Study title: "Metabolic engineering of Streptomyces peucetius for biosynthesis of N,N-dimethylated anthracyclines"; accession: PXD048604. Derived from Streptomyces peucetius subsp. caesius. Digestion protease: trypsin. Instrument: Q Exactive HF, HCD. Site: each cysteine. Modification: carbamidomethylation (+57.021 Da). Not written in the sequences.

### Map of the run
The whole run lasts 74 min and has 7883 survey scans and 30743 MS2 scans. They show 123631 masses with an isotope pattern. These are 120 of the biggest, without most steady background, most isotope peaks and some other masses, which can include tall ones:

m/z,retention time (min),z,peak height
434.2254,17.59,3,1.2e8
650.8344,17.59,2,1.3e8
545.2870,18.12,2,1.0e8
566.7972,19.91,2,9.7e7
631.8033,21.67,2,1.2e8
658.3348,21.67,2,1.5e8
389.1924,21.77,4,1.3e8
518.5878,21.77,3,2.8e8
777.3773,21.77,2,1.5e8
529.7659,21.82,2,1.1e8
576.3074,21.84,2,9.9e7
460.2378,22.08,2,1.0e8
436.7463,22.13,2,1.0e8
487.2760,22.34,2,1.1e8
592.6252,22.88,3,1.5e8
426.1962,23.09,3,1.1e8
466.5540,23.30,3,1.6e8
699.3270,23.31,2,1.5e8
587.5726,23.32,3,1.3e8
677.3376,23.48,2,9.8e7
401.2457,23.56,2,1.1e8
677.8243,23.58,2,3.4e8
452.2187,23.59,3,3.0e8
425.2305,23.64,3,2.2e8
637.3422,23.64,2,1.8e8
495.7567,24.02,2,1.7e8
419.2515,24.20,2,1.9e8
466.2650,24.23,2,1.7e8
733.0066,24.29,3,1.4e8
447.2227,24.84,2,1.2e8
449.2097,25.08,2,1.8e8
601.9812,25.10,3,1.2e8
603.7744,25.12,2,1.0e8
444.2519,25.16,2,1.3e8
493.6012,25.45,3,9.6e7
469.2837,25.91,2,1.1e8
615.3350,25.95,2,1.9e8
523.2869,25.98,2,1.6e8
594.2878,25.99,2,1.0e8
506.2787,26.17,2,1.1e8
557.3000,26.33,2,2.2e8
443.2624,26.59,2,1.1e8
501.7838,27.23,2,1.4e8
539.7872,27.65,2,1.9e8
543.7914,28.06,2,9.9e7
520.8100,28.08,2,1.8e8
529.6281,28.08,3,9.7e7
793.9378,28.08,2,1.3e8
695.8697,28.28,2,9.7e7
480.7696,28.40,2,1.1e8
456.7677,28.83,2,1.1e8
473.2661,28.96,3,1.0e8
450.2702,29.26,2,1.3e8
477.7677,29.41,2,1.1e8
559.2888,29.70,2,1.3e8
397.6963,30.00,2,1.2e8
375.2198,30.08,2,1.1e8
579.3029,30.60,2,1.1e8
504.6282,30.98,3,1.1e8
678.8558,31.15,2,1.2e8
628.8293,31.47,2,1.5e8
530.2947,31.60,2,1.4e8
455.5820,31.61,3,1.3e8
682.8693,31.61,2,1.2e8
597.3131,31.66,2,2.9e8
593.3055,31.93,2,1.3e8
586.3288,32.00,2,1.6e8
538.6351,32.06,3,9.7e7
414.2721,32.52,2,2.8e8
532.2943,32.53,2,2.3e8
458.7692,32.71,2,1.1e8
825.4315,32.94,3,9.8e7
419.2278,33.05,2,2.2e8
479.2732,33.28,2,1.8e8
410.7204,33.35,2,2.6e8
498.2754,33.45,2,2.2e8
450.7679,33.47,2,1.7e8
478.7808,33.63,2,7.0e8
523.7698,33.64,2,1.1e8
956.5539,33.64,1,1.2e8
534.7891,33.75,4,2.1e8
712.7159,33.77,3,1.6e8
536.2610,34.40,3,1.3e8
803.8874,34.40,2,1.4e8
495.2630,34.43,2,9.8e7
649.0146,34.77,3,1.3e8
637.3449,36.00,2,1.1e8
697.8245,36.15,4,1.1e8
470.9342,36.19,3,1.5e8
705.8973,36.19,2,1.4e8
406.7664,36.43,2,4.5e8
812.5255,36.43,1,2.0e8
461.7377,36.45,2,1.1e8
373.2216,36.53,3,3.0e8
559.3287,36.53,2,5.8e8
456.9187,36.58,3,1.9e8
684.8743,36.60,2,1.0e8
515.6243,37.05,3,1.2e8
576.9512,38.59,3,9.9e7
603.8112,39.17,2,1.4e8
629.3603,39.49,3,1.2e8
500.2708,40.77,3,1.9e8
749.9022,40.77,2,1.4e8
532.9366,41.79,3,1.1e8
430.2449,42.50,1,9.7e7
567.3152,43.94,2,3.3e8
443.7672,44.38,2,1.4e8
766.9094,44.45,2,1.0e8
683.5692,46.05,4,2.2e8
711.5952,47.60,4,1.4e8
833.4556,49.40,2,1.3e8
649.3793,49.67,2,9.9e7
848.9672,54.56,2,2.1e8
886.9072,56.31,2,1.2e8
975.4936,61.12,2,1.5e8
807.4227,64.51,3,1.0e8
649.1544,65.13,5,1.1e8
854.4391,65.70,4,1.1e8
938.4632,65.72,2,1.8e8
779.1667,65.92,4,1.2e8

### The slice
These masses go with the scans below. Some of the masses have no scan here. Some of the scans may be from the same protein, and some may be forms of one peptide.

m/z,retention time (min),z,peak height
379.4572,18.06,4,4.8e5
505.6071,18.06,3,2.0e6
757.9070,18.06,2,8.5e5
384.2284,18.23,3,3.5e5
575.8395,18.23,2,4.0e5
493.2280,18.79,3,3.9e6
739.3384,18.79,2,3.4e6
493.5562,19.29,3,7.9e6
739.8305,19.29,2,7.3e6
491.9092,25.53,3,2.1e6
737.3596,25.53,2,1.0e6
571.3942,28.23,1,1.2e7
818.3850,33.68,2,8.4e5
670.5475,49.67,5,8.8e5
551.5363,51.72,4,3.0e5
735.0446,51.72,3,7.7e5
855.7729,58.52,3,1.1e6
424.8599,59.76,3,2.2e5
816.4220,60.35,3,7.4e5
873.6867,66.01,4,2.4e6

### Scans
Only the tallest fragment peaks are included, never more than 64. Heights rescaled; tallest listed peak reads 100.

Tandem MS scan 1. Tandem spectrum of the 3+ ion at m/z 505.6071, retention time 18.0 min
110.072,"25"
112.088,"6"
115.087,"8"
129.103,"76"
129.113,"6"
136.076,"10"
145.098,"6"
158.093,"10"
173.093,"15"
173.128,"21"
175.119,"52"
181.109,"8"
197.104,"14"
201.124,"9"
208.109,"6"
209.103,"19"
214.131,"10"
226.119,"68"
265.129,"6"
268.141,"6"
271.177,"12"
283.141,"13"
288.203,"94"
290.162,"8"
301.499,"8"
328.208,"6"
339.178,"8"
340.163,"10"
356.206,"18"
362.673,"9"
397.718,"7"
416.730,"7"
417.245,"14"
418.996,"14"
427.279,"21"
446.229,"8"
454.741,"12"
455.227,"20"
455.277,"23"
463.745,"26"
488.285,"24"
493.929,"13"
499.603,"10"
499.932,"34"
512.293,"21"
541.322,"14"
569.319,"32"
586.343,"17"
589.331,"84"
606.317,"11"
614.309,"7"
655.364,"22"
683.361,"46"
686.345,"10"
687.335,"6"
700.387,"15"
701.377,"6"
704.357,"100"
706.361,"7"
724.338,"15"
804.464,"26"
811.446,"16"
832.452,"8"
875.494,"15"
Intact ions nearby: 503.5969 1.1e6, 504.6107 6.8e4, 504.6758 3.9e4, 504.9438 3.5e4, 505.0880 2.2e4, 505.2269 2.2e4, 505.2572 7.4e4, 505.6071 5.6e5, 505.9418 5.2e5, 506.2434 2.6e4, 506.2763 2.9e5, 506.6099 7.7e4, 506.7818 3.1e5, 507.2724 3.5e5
Rank 1: GRAAVGGNKDTAEIR 0.99
Marked peaks:
* 112.088 = imm R-NH3
* 129.113 = imm R
* 145.098 = int(TA-CO)
* 158.093 = y1-NH3
* 173.093 = int(TA)
* 175.119 = y1
* 197.104 = b2-NH3
* 214.131 = b2
* 268.141 = b3-NH3
* 271.177 = y2-NH3
* 288.203 = y2
* 328.208 = a4
* 339.178 = b4-NH3
* 356.206 = b4
* 397.718 = b9-NH3²⁺
* 416.730 = y7²⁺
* 417.245 = y3
* 427.279 = a5
* 454.741 = b10-H2O²⁺
* 455.227 = b10-NH3²⁺
* 455.277 = b5
* 463.745 = b10²⁺
* 488.285 = y4
* 499.603 = parent-H2O³⁺
* 499.932 = parent-NH3³⁺
* 512.293 = b6
* 541.322 = a7
* 569.319 = b7
* 589.331 = y5
* 614.309 = b13²⁺
* 655.364 = a8
* 683.361 = b8
* 686.345 = y6-H2O
* 687.335 = y6-NH3
* 704.357 = y6
* 811.446 = b9
* 832.452 = y7

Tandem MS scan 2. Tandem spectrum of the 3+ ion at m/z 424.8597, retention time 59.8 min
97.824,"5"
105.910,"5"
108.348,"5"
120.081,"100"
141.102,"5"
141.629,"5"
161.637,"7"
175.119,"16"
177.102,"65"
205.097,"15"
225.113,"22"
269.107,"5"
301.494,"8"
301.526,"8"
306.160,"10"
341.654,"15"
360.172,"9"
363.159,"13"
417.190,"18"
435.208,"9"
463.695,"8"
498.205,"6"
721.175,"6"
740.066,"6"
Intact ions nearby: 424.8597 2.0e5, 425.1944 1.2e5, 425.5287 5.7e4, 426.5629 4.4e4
Rank 1: unidentified

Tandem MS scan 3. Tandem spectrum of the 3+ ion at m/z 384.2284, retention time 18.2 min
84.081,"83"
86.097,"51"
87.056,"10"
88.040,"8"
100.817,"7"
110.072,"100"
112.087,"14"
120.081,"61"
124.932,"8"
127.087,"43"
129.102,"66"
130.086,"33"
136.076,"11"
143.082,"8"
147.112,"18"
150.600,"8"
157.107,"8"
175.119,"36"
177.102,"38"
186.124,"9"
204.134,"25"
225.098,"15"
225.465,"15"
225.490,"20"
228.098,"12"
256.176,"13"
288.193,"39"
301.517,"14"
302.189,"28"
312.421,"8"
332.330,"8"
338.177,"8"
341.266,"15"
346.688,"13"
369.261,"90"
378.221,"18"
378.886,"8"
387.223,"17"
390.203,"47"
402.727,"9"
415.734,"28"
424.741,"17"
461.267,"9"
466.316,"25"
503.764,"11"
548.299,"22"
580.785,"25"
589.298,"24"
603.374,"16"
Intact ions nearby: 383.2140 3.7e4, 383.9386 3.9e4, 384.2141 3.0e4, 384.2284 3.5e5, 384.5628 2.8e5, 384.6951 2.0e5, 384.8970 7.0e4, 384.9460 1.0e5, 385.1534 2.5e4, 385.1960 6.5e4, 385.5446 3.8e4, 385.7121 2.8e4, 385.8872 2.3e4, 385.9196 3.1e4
Rank 1: RVLPHSTGVGK 0.99
Marked peaks:
* 84.081 = imm K-NH3
* 86.097 = imm L/I
* 110.072 = imm H
* 112.087 = imm R-NH3
* 120.081 = b2-NH3²⁺
* 129.102 = y1-H2O
* 130.086 = y1-NH3
* 147.112 = y1
* 186.124 = y2-H2O
* 204.134 = y2
* 225.098 = int(HS)
* 256.176 = b2
* 302.189 = b5²⁺
* 341.266 = a3
* 369.261 = b3
* 378.221 = parent-H2O³⁺
* 387.223 = b7-H2O²⁺
* 415.734 = b8-H2O²⁺
* 424.741 = b8²⁺
* 461.267 = y5
* 466.316 = b4
* 548.299 = y6
* 603.374 = b5

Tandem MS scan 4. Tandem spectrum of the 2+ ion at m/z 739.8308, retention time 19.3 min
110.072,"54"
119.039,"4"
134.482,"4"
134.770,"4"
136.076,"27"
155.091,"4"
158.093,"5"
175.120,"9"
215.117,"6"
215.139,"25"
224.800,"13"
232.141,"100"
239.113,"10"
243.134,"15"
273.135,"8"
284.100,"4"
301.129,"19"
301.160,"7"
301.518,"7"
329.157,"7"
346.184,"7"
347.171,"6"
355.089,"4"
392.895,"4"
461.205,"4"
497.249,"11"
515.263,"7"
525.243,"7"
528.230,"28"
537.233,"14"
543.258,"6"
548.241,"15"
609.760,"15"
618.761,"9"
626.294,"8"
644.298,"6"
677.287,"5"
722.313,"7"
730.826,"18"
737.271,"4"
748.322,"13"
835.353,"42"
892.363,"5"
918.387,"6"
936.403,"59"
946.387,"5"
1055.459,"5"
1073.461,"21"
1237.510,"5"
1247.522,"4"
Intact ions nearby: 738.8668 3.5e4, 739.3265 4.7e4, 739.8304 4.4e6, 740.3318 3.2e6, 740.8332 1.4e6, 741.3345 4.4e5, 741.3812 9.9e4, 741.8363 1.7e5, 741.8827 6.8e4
Rank 1: ELYHTSAESNN(deam)GR 0.95
Marked peaks:
* 110.072 = imm H
* 136.076 = imm Y
* 158.093 = y1-NH3
* 175.120 = y1
* 215.117 = y2-NH3
* 215.139 = a2
* 232.141 = y2
* 239.113 = int(HT)
* 243.134 = b2
* 273.135 = int(YH-CO)
* 301.129 = int(YH)
* 329.157 = y3-H2O
* 347.171 = y3
* 461.205 = y4
* 515.263 = a4
* 525.243 = b4-H2O
* 528.230 = y10-H2O²⁺
* 537.233 = y10²⁺
* 543.258 = b4
* 548.241 = y5
* 609.760 = y11-H2O²⁺
* 618.761 = y11²⁺
* 626.294 = b5-H2O
* 644.298 = b5
* 677.287 = y6
* 730.826 = parent-H2O²⁺
* 748.322 = y7
* 835.353 = y8
* 918.387 = y9-H2O
* 936.403 = y9
* 1055.459 = y10-H2O
* 1073.461 = y10
* 1247.522 = b11

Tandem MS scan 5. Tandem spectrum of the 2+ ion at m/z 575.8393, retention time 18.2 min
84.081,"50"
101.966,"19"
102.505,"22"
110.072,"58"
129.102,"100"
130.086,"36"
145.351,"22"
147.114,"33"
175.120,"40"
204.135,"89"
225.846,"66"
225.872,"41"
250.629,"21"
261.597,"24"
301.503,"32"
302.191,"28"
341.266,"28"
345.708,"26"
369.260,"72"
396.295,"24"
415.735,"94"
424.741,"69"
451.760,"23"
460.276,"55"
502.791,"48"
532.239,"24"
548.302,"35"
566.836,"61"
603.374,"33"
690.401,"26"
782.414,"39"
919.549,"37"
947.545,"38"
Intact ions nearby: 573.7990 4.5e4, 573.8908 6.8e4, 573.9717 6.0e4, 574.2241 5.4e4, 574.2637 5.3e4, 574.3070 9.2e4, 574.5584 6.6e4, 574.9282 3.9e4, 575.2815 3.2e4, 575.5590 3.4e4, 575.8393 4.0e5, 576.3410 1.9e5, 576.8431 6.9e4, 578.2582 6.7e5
Same neutral mass as scan 3, at another charge and at about the same time. The peaks in common include that scan's b3, b5, b5²⁺, b8²⁺, y1, y2 and y6.
Rank 1: RVLPHSTGVGK 0.99
Marked peaks:
* 84.081 = imm K-NH3
* 110.072 = imm H
* 129.102 = y1-H2O
* 130.086 = y1-NH3
* 147.114 = y1
* 204.135 = y2
* 302.191 = b5²⁺
* 341.266 = a3
* 345.708 = b6²⁺
* 369.260 = b3
* 415.735 = b8-H2O²⁺
* 424.741 = b8²⁺
* 502.791 = b10²⁺
* 548.302 = y6
* 566.836 = parent-H2O²⁺
* 603.374 = b5
* 690.401 = b6
* 782.414 = y8
* 919.549 = a9
* 947.545 = b9

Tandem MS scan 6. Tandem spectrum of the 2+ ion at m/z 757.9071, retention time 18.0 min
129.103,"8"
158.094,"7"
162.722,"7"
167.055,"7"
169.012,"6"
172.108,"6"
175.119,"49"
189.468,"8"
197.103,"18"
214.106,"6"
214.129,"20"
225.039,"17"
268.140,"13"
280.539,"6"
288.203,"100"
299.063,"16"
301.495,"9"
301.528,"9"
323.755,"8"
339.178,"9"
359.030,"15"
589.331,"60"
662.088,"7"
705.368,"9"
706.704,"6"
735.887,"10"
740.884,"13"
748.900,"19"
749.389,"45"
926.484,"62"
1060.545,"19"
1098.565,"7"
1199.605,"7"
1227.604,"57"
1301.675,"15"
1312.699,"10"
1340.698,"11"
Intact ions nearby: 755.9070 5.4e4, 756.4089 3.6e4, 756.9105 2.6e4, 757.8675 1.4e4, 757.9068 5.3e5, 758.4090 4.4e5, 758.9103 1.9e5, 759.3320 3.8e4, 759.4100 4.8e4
Same neutral mass as scan 1, in a different charge state and at about the same time. Shared peaks include that scan's b2, y1, y2 and y5.
Rank 1: GRAAVGGNKDTAEIR 0.90
Marked peaks:
* 158.094 = y1-NH3
* 175.119 = y1
* 197.103 = b2-NH3
* 214.129 = b2
* 268.140 = b3-NH3
* 288.203 = y2
* 339.178 = b4-NH3
* 589.331 = y5
* 748.900 = parent-H2O²⁺
* 749.389 = parent-NH3²⁺
* 926.484 = b10
* 1060.545 = y10
* 1098.565 = b12
* 1199.605 = a13
* 1227.604 = b13
* 1301.675 = y13
* 1312.699 = a14
* 1340.698 = b14

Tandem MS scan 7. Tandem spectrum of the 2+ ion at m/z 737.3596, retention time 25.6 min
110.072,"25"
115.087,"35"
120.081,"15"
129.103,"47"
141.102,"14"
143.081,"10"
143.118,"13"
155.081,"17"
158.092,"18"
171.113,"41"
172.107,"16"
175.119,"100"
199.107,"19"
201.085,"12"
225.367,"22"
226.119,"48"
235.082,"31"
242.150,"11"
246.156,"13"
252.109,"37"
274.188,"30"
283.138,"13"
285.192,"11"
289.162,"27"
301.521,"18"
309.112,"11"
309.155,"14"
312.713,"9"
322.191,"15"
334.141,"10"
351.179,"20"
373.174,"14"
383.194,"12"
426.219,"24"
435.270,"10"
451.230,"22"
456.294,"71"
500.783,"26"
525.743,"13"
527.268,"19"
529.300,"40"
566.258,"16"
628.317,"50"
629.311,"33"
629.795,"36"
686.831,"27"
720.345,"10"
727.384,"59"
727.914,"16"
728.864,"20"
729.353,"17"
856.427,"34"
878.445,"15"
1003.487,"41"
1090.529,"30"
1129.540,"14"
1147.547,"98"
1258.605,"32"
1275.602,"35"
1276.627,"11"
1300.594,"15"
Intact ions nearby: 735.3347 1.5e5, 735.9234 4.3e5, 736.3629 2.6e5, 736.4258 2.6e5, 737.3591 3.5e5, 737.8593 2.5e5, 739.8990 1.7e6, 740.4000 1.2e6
Rank 1: TPQGSFEVTTHGGR 0.99
Marked peaks:
* 110.072 = imm H
* 120.081 = imm F
* 158.092 = y1-NH3
* 171.113 = a2
* 175.119 = y1
* 199.107 = b2
* 226.119 = int(PQ)
* 252.109 = int(HGG)
* 283.138 = int(PQG)
* 289.162 = y3
* 309.155 = b3-H2O
* 426.219 = y4
* 527.268 = y5
* 628.317 = y6
* 629.311 = y12-H2O²⁺
* 629.795 = y12-NH3²⁺
* 686.831 = y13²⁺
* 727.384 = y7
* 856.427 = y8
* 1003.487 = y9
* 1090.529 = y10
* 1129.540 = y11-H2O
* 1147.547 = y11
* 1275.602 = y12

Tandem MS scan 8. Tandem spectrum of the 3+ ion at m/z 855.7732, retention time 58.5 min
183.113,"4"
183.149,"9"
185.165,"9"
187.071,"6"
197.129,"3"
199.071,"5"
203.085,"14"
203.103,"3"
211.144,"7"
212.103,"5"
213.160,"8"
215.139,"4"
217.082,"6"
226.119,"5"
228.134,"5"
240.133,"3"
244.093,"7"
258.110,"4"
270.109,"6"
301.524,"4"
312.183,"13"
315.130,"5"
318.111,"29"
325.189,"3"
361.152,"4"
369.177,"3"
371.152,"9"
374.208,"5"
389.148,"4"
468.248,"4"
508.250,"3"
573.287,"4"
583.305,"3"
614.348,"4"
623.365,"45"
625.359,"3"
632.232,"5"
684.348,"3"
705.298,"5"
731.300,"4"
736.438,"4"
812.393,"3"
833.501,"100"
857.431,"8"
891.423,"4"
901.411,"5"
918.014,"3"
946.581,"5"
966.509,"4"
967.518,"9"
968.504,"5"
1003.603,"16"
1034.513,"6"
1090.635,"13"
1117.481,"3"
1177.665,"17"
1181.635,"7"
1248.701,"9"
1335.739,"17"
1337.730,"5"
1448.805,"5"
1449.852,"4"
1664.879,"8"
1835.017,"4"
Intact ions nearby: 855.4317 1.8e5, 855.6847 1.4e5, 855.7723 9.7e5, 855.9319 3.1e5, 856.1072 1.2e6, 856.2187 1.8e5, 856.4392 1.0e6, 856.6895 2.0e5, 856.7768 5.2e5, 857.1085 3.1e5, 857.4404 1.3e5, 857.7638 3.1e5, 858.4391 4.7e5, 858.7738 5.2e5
Rank 1: MADAGGEVGLSELSASSGLPLPTIHR 0.99
Marked peaks:
* 183.149 = int(LP-CO)
* 187.071 = int(AD)
* 197.129 = int(TI-H2O)
* 199.071 = int(SE-H2O)
* 203.085 = b2
* 211.144 = int(LP)
* 215.139 = int(TI)
* 217.082 = int(SE)
* 244.093 = int(DAG)
* 258.110 = int(ADA)
* 312.183 = y2
* 315.130 = int(ADAG)
* 318.111 = b3
* 361.152 = a4
* 389.148 = b4
* 623.365 = y5
* 632.232 = b7
* 731.300 = b8
* 736.438 = y6
* 833.501 = y7
* 901.411 = b10
* 918.014 = y18²⁺
* 946.581 = y8
* 1003.603 = y9
* 1090.635 = y10
* 1117.481 = b12
* 1177.665 = y11
* 1248.701 = y12
* 1335.739 = y13
* 1448.805 = y14
* 1664.879 = y16
* 1835.017 = y18

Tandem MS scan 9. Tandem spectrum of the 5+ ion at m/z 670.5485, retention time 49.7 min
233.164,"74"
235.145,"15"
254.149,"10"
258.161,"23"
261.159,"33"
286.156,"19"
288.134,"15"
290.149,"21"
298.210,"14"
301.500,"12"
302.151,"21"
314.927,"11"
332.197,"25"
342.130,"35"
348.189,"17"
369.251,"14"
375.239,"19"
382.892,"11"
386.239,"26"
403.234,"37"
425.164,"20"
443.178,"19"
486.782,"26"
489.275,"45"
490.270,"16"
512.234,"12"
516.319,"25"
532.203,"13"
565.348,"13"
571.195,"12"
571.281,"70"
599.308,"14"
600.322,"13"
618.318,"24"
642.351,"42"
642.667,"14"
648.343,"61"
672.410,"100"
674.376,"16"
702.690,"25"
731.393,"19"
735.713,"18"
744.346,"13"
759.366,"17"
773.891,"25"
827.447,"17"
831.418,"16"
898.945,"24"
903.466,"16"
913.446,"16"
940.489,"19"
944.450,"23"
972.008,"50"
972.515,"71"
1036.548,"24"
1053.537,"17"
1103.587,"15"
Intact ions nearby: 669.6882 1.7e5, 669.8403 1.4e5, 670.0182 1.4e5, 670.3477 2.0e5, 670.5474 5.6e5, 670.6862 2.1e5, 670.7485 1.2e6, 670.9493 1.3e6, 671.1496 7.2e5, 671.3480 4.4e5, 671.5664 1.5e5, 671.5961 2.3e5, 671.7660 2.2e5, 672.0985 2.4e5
Rank 1: LFAALPDETWVYPGHGKDTTLGEERPHLAK 0.90
Marked peaks:
* 233.164 = a2
* 261.159 = b2
* 290.149 = int(FAA)
* 332.197 = b3
* 342.130 = int(PDE)
* 375.239 = a4
* 403.234 = b4
* 443.178 = int(PDET)
* 490.270 = y8²⁺
* 516.319 = b5
* 532.203 = int(DETW)
* 565.348 = y5
* 648.343 = y18³⁺
* 702.690 = y19³⁺
* 735.713 = y20³⁺
* 831.418 = y22³⁺
* 940.489 = b9-H2O
* 972.008 = y18²⁺
* 972.515 = y18²⁺ M+1
* 1036.548 = y9
* 1053.537 = y19²⁺

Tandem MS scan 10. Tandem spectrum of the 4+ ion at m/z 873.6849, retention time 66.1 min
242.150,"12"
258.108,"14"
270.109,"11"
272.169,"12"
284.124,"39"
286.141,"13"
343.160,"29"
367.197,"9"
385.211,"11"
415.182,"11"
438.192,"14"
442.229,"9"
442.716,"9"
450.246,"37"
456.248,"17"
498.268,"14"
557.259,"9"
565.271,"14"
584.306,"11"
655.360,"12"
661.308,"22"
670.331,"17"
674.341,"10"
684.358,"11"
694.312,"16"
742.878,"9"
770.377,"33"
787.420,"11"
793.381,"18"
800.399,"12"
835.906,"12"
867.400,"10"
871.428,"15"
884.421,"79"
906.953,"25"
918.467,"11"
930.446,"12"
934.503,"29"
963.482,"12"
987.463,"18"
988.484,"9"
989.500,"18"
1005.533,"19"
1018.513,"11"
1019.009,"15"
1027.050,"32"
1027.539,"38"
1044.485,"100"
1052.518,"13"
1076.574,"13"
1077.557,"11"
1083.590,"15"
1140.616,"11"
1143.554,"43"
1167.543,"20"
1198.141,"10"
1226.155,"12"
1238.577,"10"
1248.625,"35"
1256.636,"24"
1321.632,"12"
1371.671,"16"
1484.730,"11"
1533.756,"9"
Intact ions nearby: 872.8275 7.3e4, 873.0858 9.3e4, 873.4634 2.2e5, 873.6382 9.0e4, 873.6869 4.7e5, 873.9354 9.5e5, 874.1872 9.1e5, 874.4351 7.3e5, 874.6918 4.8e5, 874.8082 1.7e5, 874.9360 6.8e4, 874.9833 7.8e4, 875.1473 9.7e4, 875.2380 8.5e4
Rank 1: VRQEAADNPADATVQIAAADLDLVGGHVEDAFGR 0.99
Marked peaks:
* 242.150 = int(QI)
* 258.108 = int(QE)
* 284.124 = int(PAD)
* 385.211 = int(DLVG)
* 415.182 = int(ADLD)
* 442.716 = b8²⁺
* 450.246 = y4
* 565.271 = y5
* 584.306 = b5
* 655.360 = b6
* 661.308 = b13-H2O²⁺
* 694.312 = y6
* 742.878 = y14²⁺
* 770.377 = b7
* 793.381 = y7
* 800.399 = y15²⁺
* 835.906 = y16²⁺
* 867.400 = b8-NH3
* 871.428 = y17²⁺
* 884.421 = b8
* 906.953 = y18²⁺
* 930.446 = y8
* 963.482 = y19²⁺
* 987.463 = y9
* 1018.513 = y20-H2O²⁺
* 1019.009 = y20-NH3²⁺
* 1027.539 = y20²⁺
* 1044.485 = y10
* 1052.518 = b10
* 1143.554 = y11
* 1167.543 = b11
* 1238.577 = b12
* 1256.636 = y12
* 1321.632 = b13-H2O
* 1371.671 = y13
* 1484.730 = y14

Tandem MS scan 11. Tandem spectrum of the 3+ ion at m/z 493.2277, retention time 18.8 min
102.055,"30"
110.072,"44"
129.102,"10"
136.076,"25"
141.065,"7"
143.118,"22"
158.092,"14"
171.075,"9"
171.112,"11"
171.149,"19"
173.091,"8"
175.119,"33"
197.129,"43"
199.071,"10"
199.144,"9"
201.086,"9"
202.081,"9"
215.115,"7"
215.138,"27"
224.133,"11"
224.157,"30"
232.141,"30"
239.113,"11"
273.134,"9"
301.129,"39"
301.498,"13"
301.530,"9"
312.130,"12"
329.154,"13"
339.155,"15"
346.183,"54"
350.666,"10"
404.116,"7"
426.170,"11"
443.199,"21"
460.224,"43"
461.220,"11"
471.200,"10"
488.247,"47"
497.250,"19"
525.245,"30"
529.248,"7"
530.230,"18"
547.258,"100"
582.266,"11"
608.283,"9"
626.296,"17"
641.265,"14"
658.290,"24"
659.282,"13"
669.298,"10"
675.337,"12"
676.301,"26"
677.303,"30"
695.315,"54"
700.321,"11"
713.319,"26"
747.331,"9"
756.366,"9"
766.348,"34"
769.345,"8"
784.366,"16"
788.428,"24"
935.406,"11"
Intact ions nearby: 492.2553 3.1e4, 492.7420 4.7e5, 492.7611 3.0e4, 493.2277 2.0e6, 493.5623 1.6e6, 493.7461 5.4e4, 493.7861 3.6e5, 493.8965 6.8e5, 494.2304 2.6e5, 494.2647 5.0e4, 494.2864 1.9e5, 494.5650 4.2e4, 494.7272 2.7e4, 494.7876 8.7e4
Compared with scan 4, this peptide measures about 0.99 Da lighter. Recurring here: that scan's y1 and y2. Shifted by that mass: that scan's y3 to 346.183, y4 to 460.224, y5 to 547.258, y6 to 676.301, y7 to 747.331.
Rank 1: ELYHTSAESNNGR 0.99
Marked peaks:
* 102.055 = a1
* 110.072 = imm H
* 136.076 = imm Y
* 158.092 = y1-NH3
* 173.091 = int(AE-CO)
* 175.119 = y1
* 201.086 = int(AE)
* 202.081 = int(SN)
* 215.115 = y2-NH3
* 215.138 = a2
* 232.141 = y2
* 239.113 = int(HT)
* 273.134 = int(YH-CO)
* 301.129 = int(YH)
* 329.154 = y3-NH3
* 346.183 = y3
* 443.199 = y4-NH3
* 460.224 = y4
* 525.245 = b4-H2O
* 529.248 = y5-H2O
* 530.230 = y5-NH3
* 547.258 = y5
* 626.296 = b5-H2O
* 658.290 = y6-H2O
* 676.301 = y6
* 713.319 = b6-H2O
* 747.331 = y7
* 784.366 = b7-H2O

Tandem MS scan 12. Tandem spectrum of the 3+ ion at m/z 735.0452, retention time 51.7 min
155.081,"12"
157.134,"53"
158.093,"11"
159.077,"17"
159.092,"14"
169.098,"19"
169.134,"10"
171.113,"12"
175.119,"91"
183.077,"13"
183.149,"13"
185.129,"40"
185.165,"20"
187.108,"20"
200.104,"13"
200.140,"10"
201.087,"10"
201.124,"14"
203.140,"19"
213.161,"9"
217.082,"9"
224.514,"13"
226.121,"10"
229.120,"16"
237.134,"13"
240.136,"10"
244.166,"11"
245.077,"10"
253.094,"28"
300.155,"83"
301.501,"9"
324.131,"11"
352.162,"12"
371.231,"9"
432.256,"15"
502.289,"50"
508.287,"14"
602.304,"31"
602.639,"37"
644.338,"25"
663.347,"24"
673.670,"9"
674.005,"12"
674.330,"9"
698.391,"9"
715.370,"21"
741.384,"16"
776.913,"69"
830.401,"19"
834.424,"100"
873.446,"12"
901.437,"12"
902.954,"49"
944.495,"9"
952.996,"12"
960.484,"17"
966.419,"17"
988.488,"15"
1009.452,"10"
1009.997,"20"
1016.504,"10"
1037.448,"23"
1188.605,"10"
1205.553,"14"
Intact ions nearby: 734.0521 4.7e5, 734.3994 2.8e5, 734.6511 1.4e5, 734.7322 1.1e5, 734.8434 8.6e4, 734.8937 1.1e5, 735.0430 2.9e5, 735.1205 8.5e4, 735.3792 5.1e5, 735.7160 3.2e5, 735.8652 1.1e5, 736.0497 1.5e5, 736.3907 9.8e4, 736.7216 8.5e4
Rank 1: AIDVHDAYLSDLARPIYDR 0.99
Marked peaks:
* 157.134 = a2
* 158.093 = y1-NH3
* 175.119 = y1
* 185.129 = b2
* 201.124 = int(LS)
* 229.120 = int(ID)
* 237.134 = int(VH)
* 253.094 = int(HD)
* 300.155 = b3
* 324.131 = int(HDA)
* 352.162 = int(DVH)
* 502.289 = y8²⁺
* 663.347 = y5
* 673.670 = y17³⁺
* 674.005 = y17³⁺ M+1
* 776.913 = y13²⁺
* 834.424 = y14²⁺
* 902.954 = y15²⁺
* 1009.997 = y17²⁺
* 1188.605 = y10-NH3

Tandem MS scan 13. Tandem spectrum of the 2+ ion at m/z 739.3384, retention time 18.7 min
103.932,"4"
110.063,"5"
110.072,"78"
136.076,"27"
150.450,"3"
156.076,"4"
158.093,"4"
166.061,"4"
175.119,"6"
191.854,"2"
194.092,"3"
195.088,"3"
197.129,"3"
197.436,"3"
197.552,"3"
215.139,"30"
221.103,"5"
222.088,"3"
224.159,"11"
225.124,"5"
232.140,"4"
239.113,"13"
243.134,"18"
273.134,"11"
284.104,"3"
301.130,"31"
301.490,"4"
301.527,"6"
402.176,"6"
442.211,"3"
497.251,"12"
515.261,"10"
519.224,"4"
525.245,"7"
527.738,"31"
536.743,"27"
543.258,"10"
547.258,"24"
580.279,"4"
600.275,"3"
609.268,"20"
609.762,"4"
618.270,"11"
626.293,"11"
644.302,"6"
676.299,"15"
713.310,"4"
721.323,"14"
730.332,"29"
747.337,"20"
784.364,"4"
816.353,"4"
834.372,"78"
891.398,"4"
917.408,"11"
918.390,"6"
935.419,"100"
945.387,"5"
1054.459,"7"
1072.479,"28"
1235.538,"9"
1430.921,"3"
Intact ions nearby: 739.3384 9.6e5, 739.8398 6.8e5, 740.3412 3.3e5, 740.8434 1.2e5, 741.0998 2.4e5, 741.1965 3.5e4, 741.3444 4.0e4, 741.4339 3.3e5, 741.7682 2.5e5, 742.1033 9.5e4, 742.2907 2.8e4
The same neutral mass as scan 11, in a different charge state and at about the same time. Shared peaks include scan 11's y1, y2, y5, y6 and y7.
Rank 1: ELYHTSAESNNGR 0.99
Marked peaks:
* 110.072 = imm H
* 136.076 = imm Y
* 158.093 = y1-NH3
* 175.119 = y1
* 215.139 = a2
* 221.103 = int(HT-H2O)
* 225.124 = b2-H2O
* 232.140 = y2
* 239.113 = int(HT)
* 243.134 = b2
* 273.134 = int(YH-CO)
* 301.130 = int(YH)
* 402.176 = int(YHT)
* 515.261 = a4
* 525.245 = b4-H2O
* 527.738 = y10-H2O²⁺
* 536.743 = y10²⁺
* 543.258 = b4
* 547.258 = y5
* 609.268 = y11-H2O²⁺
* 609.762 = y11-NH3²⁺
* 618.270 = y11²⁺
* 626.293 = b5-H2O
* 644.302 = b5
* 676.299 = y6
* 730.332 = parent-H2O²⁺
* 747.337 = y7
* 784.364 = b7-H2O
* 816.353 = y8-H2O
* 834.372 = y8
* 917.408 = y9-H2O
* 918.390 = y9-NH3
* 935.419 = y9
* 1054.459 = y10-H2O
* 1072.479 = y10
* 1235.538 = y11

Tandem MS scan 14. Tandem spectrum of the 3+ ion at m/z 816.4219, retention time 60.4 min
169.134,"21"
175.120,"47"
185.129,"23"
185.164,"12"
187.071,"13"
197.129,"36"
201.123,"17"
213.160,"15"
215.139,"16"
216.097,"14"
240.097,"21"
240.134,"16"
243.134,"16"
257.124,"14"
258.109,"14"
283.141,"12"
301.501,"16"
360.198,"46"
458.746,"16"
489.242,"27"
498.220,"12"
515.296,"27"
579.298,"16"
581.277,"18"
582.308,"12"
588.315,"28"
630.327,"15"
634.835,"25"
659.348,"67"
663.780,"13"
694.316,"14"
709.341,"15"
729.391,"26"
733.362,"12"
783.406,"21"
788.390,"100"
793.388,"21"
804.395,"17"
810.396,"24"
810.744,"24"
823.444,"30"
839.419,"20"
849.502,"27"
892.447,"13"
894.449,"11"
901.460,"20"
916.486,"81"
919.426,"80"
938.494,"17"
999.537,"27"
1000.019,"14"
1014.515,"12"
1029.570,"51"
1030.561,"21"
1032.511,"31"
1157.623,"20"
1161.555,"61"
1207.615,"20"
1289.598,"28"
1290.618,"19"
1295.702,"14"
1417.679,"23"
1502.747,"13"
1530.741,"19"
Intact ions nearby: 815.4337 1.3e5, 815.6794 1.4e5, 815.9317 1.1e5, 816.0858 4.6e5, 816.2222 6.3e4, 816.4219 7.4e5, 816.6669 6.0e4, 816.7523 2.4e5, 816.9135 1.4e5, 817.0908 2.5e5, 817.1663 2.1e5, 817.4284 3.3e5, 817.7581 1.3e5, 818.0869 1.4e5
Rank 1: YANRDLADLEQQLKEAVEGGAR at M+1 0.99
Marked peaks:
* 175.120 = y1
* 185.129 = int(LA)
* 187.071 = int(AD)
* 215.139 = int(LE-CO)
* 240.097 = int(EQ-H2O)
* 243.134 = int(LE)
* 257.124 = int(QQ)
* 258.109 = int(EQ)
* 360.198 = y4
* 458.746 = y9²⁺
* 489.242 = y5
* 581.277 = b10²⁺
* 588.315 = y6
* 634.835 = y12-NH3²⁺
* 659.348 = y7
* 709.341 = b12²⁺
* 733.362 = b6
* 788.390 = y8
* 804.395 = b7
* 894.449 = b15²⁺
* 916.486 = y9
* 919.426 = b8
* 1029.570 = y10
* 1032.511 = b9
* 1157.623 = y11
* 1161.555 = b10
* 1289.598 = b11
* 1417.679 = b12
* 1530.741 = b13

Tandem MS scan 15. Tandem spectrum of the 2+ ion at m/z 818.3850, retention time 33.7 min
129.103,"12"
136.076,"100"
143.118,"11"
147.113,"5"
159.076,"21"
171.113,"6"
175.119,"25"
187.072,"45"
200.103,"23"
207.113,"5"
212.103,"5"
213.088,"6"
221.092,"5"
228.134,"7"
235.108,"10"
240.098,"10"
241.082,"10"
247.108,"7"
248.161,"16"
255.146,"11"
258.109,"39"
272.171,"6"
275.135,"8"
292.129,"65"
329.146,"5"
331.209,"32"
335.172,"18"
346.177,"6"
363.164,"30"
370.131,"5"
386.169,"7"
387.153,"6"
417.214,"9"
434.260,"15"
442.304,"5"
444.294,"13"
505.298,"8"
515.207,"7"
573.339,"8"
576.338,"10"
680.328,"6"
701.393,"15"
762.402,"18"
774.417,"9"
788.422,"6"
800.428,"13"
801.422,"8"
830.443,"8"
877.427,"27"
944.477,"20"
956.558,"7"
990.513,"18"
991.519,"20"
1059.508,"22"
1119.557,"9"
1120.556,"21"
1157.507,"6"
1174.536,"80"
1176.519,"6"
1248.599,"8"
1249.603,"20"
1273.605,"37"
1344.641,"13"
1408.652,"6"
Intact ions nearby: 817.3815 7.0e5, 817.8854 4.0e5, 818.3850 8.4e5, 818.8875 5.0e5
Rank 1: AGYAVDDNEQEIGVR 0.99
Marked peaks:
* 136.076 = imm Y
* 143.118 = int(AV-CO)
* 171.113 = int(AV)
* 175.119 = y1
* 207.113 = int(YA-CO)
* 221.092 = int(GY)
* 235.108 = int(YA)
* 240.098 = int(EQ-H2O)
* 258.109 = int(EQ)
* 292.129 = b3
* 331.209 = y3
* 335.172 = a4
* 363.164 = b4
* 387.153 = int(EQE)
* 444.294 = y4
* 573.339 = y5
* 701.393 = y6
* 830.443 = y7
* 944.477 = y8
* 1059.508 = y9
* 1157.507 = y10-NH3
* 1174.536 = y10
* 1273.605 = y11
* 1344.641 = y12

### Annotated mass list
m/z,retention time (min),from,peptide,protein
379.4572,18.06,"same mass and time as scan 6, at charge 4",GRAAVGGNKDTAEIR,-
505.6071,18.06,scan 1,GRAAVGGNKDTAEIR,-
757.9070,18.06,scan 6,GRAAVGGNKDTAEIR,-
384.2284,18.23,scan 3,RVLPHSTGVGK,IclR family transcriptional regulator (A0ABY6IHK0)
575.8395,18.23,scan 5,RVLPHSTGVGK,IclR family transcriptional regulator (A0ABY6IHK0)
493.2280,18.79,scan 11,ELYHTSAESNNGR,-
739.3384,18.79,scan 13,ELYHTSAESNNGR,-
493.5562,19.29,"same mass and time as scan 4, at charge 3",ELYHTSAESNN(deam)GR,-
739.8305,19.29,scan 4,ELYHTSAESNN(deam)GR,-
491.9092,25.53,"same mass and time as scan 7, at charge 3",TPQGSFEVTTHGGR,-
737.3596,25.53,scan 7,TPQGSFEVTTHGGR,-
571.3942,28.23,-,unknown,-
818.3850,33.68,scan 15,AGYAVDDNEQEIGVR,IclR family transcriptional regulator (A0ABY6IHK0)
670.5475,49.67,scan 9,LFAALPDETWVYPGHGKDTTLGEERPHLAK,-
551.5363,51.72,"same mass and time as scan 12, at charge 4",AIDVHDAYLSDLARPIYDR,-
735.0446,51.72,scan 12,AIDVHDAYLSDLARPIYDR,-
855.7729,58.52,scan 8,MADAGGEVGLSELSASSGLPLPTIHR,IclR family transcriptional regulator (A0ABY6IHK0)
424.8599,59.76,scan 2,unknown,-
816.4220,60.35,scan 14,YANRDLADLEQQLKEAVEGGAR at M+1,-
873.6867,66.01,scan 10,VRQEAADNPADATVQIAAADLDLVGGHVEDAFGR,-

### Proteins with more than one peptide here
- Scans 3, 5, 8 and 15: 3 peptides of IclR family transcriptional regulator (OGH68_30625, A0ABY6IHK0). These scans cover residues 33-58, 144-154 and 198-212 of its 266 residues.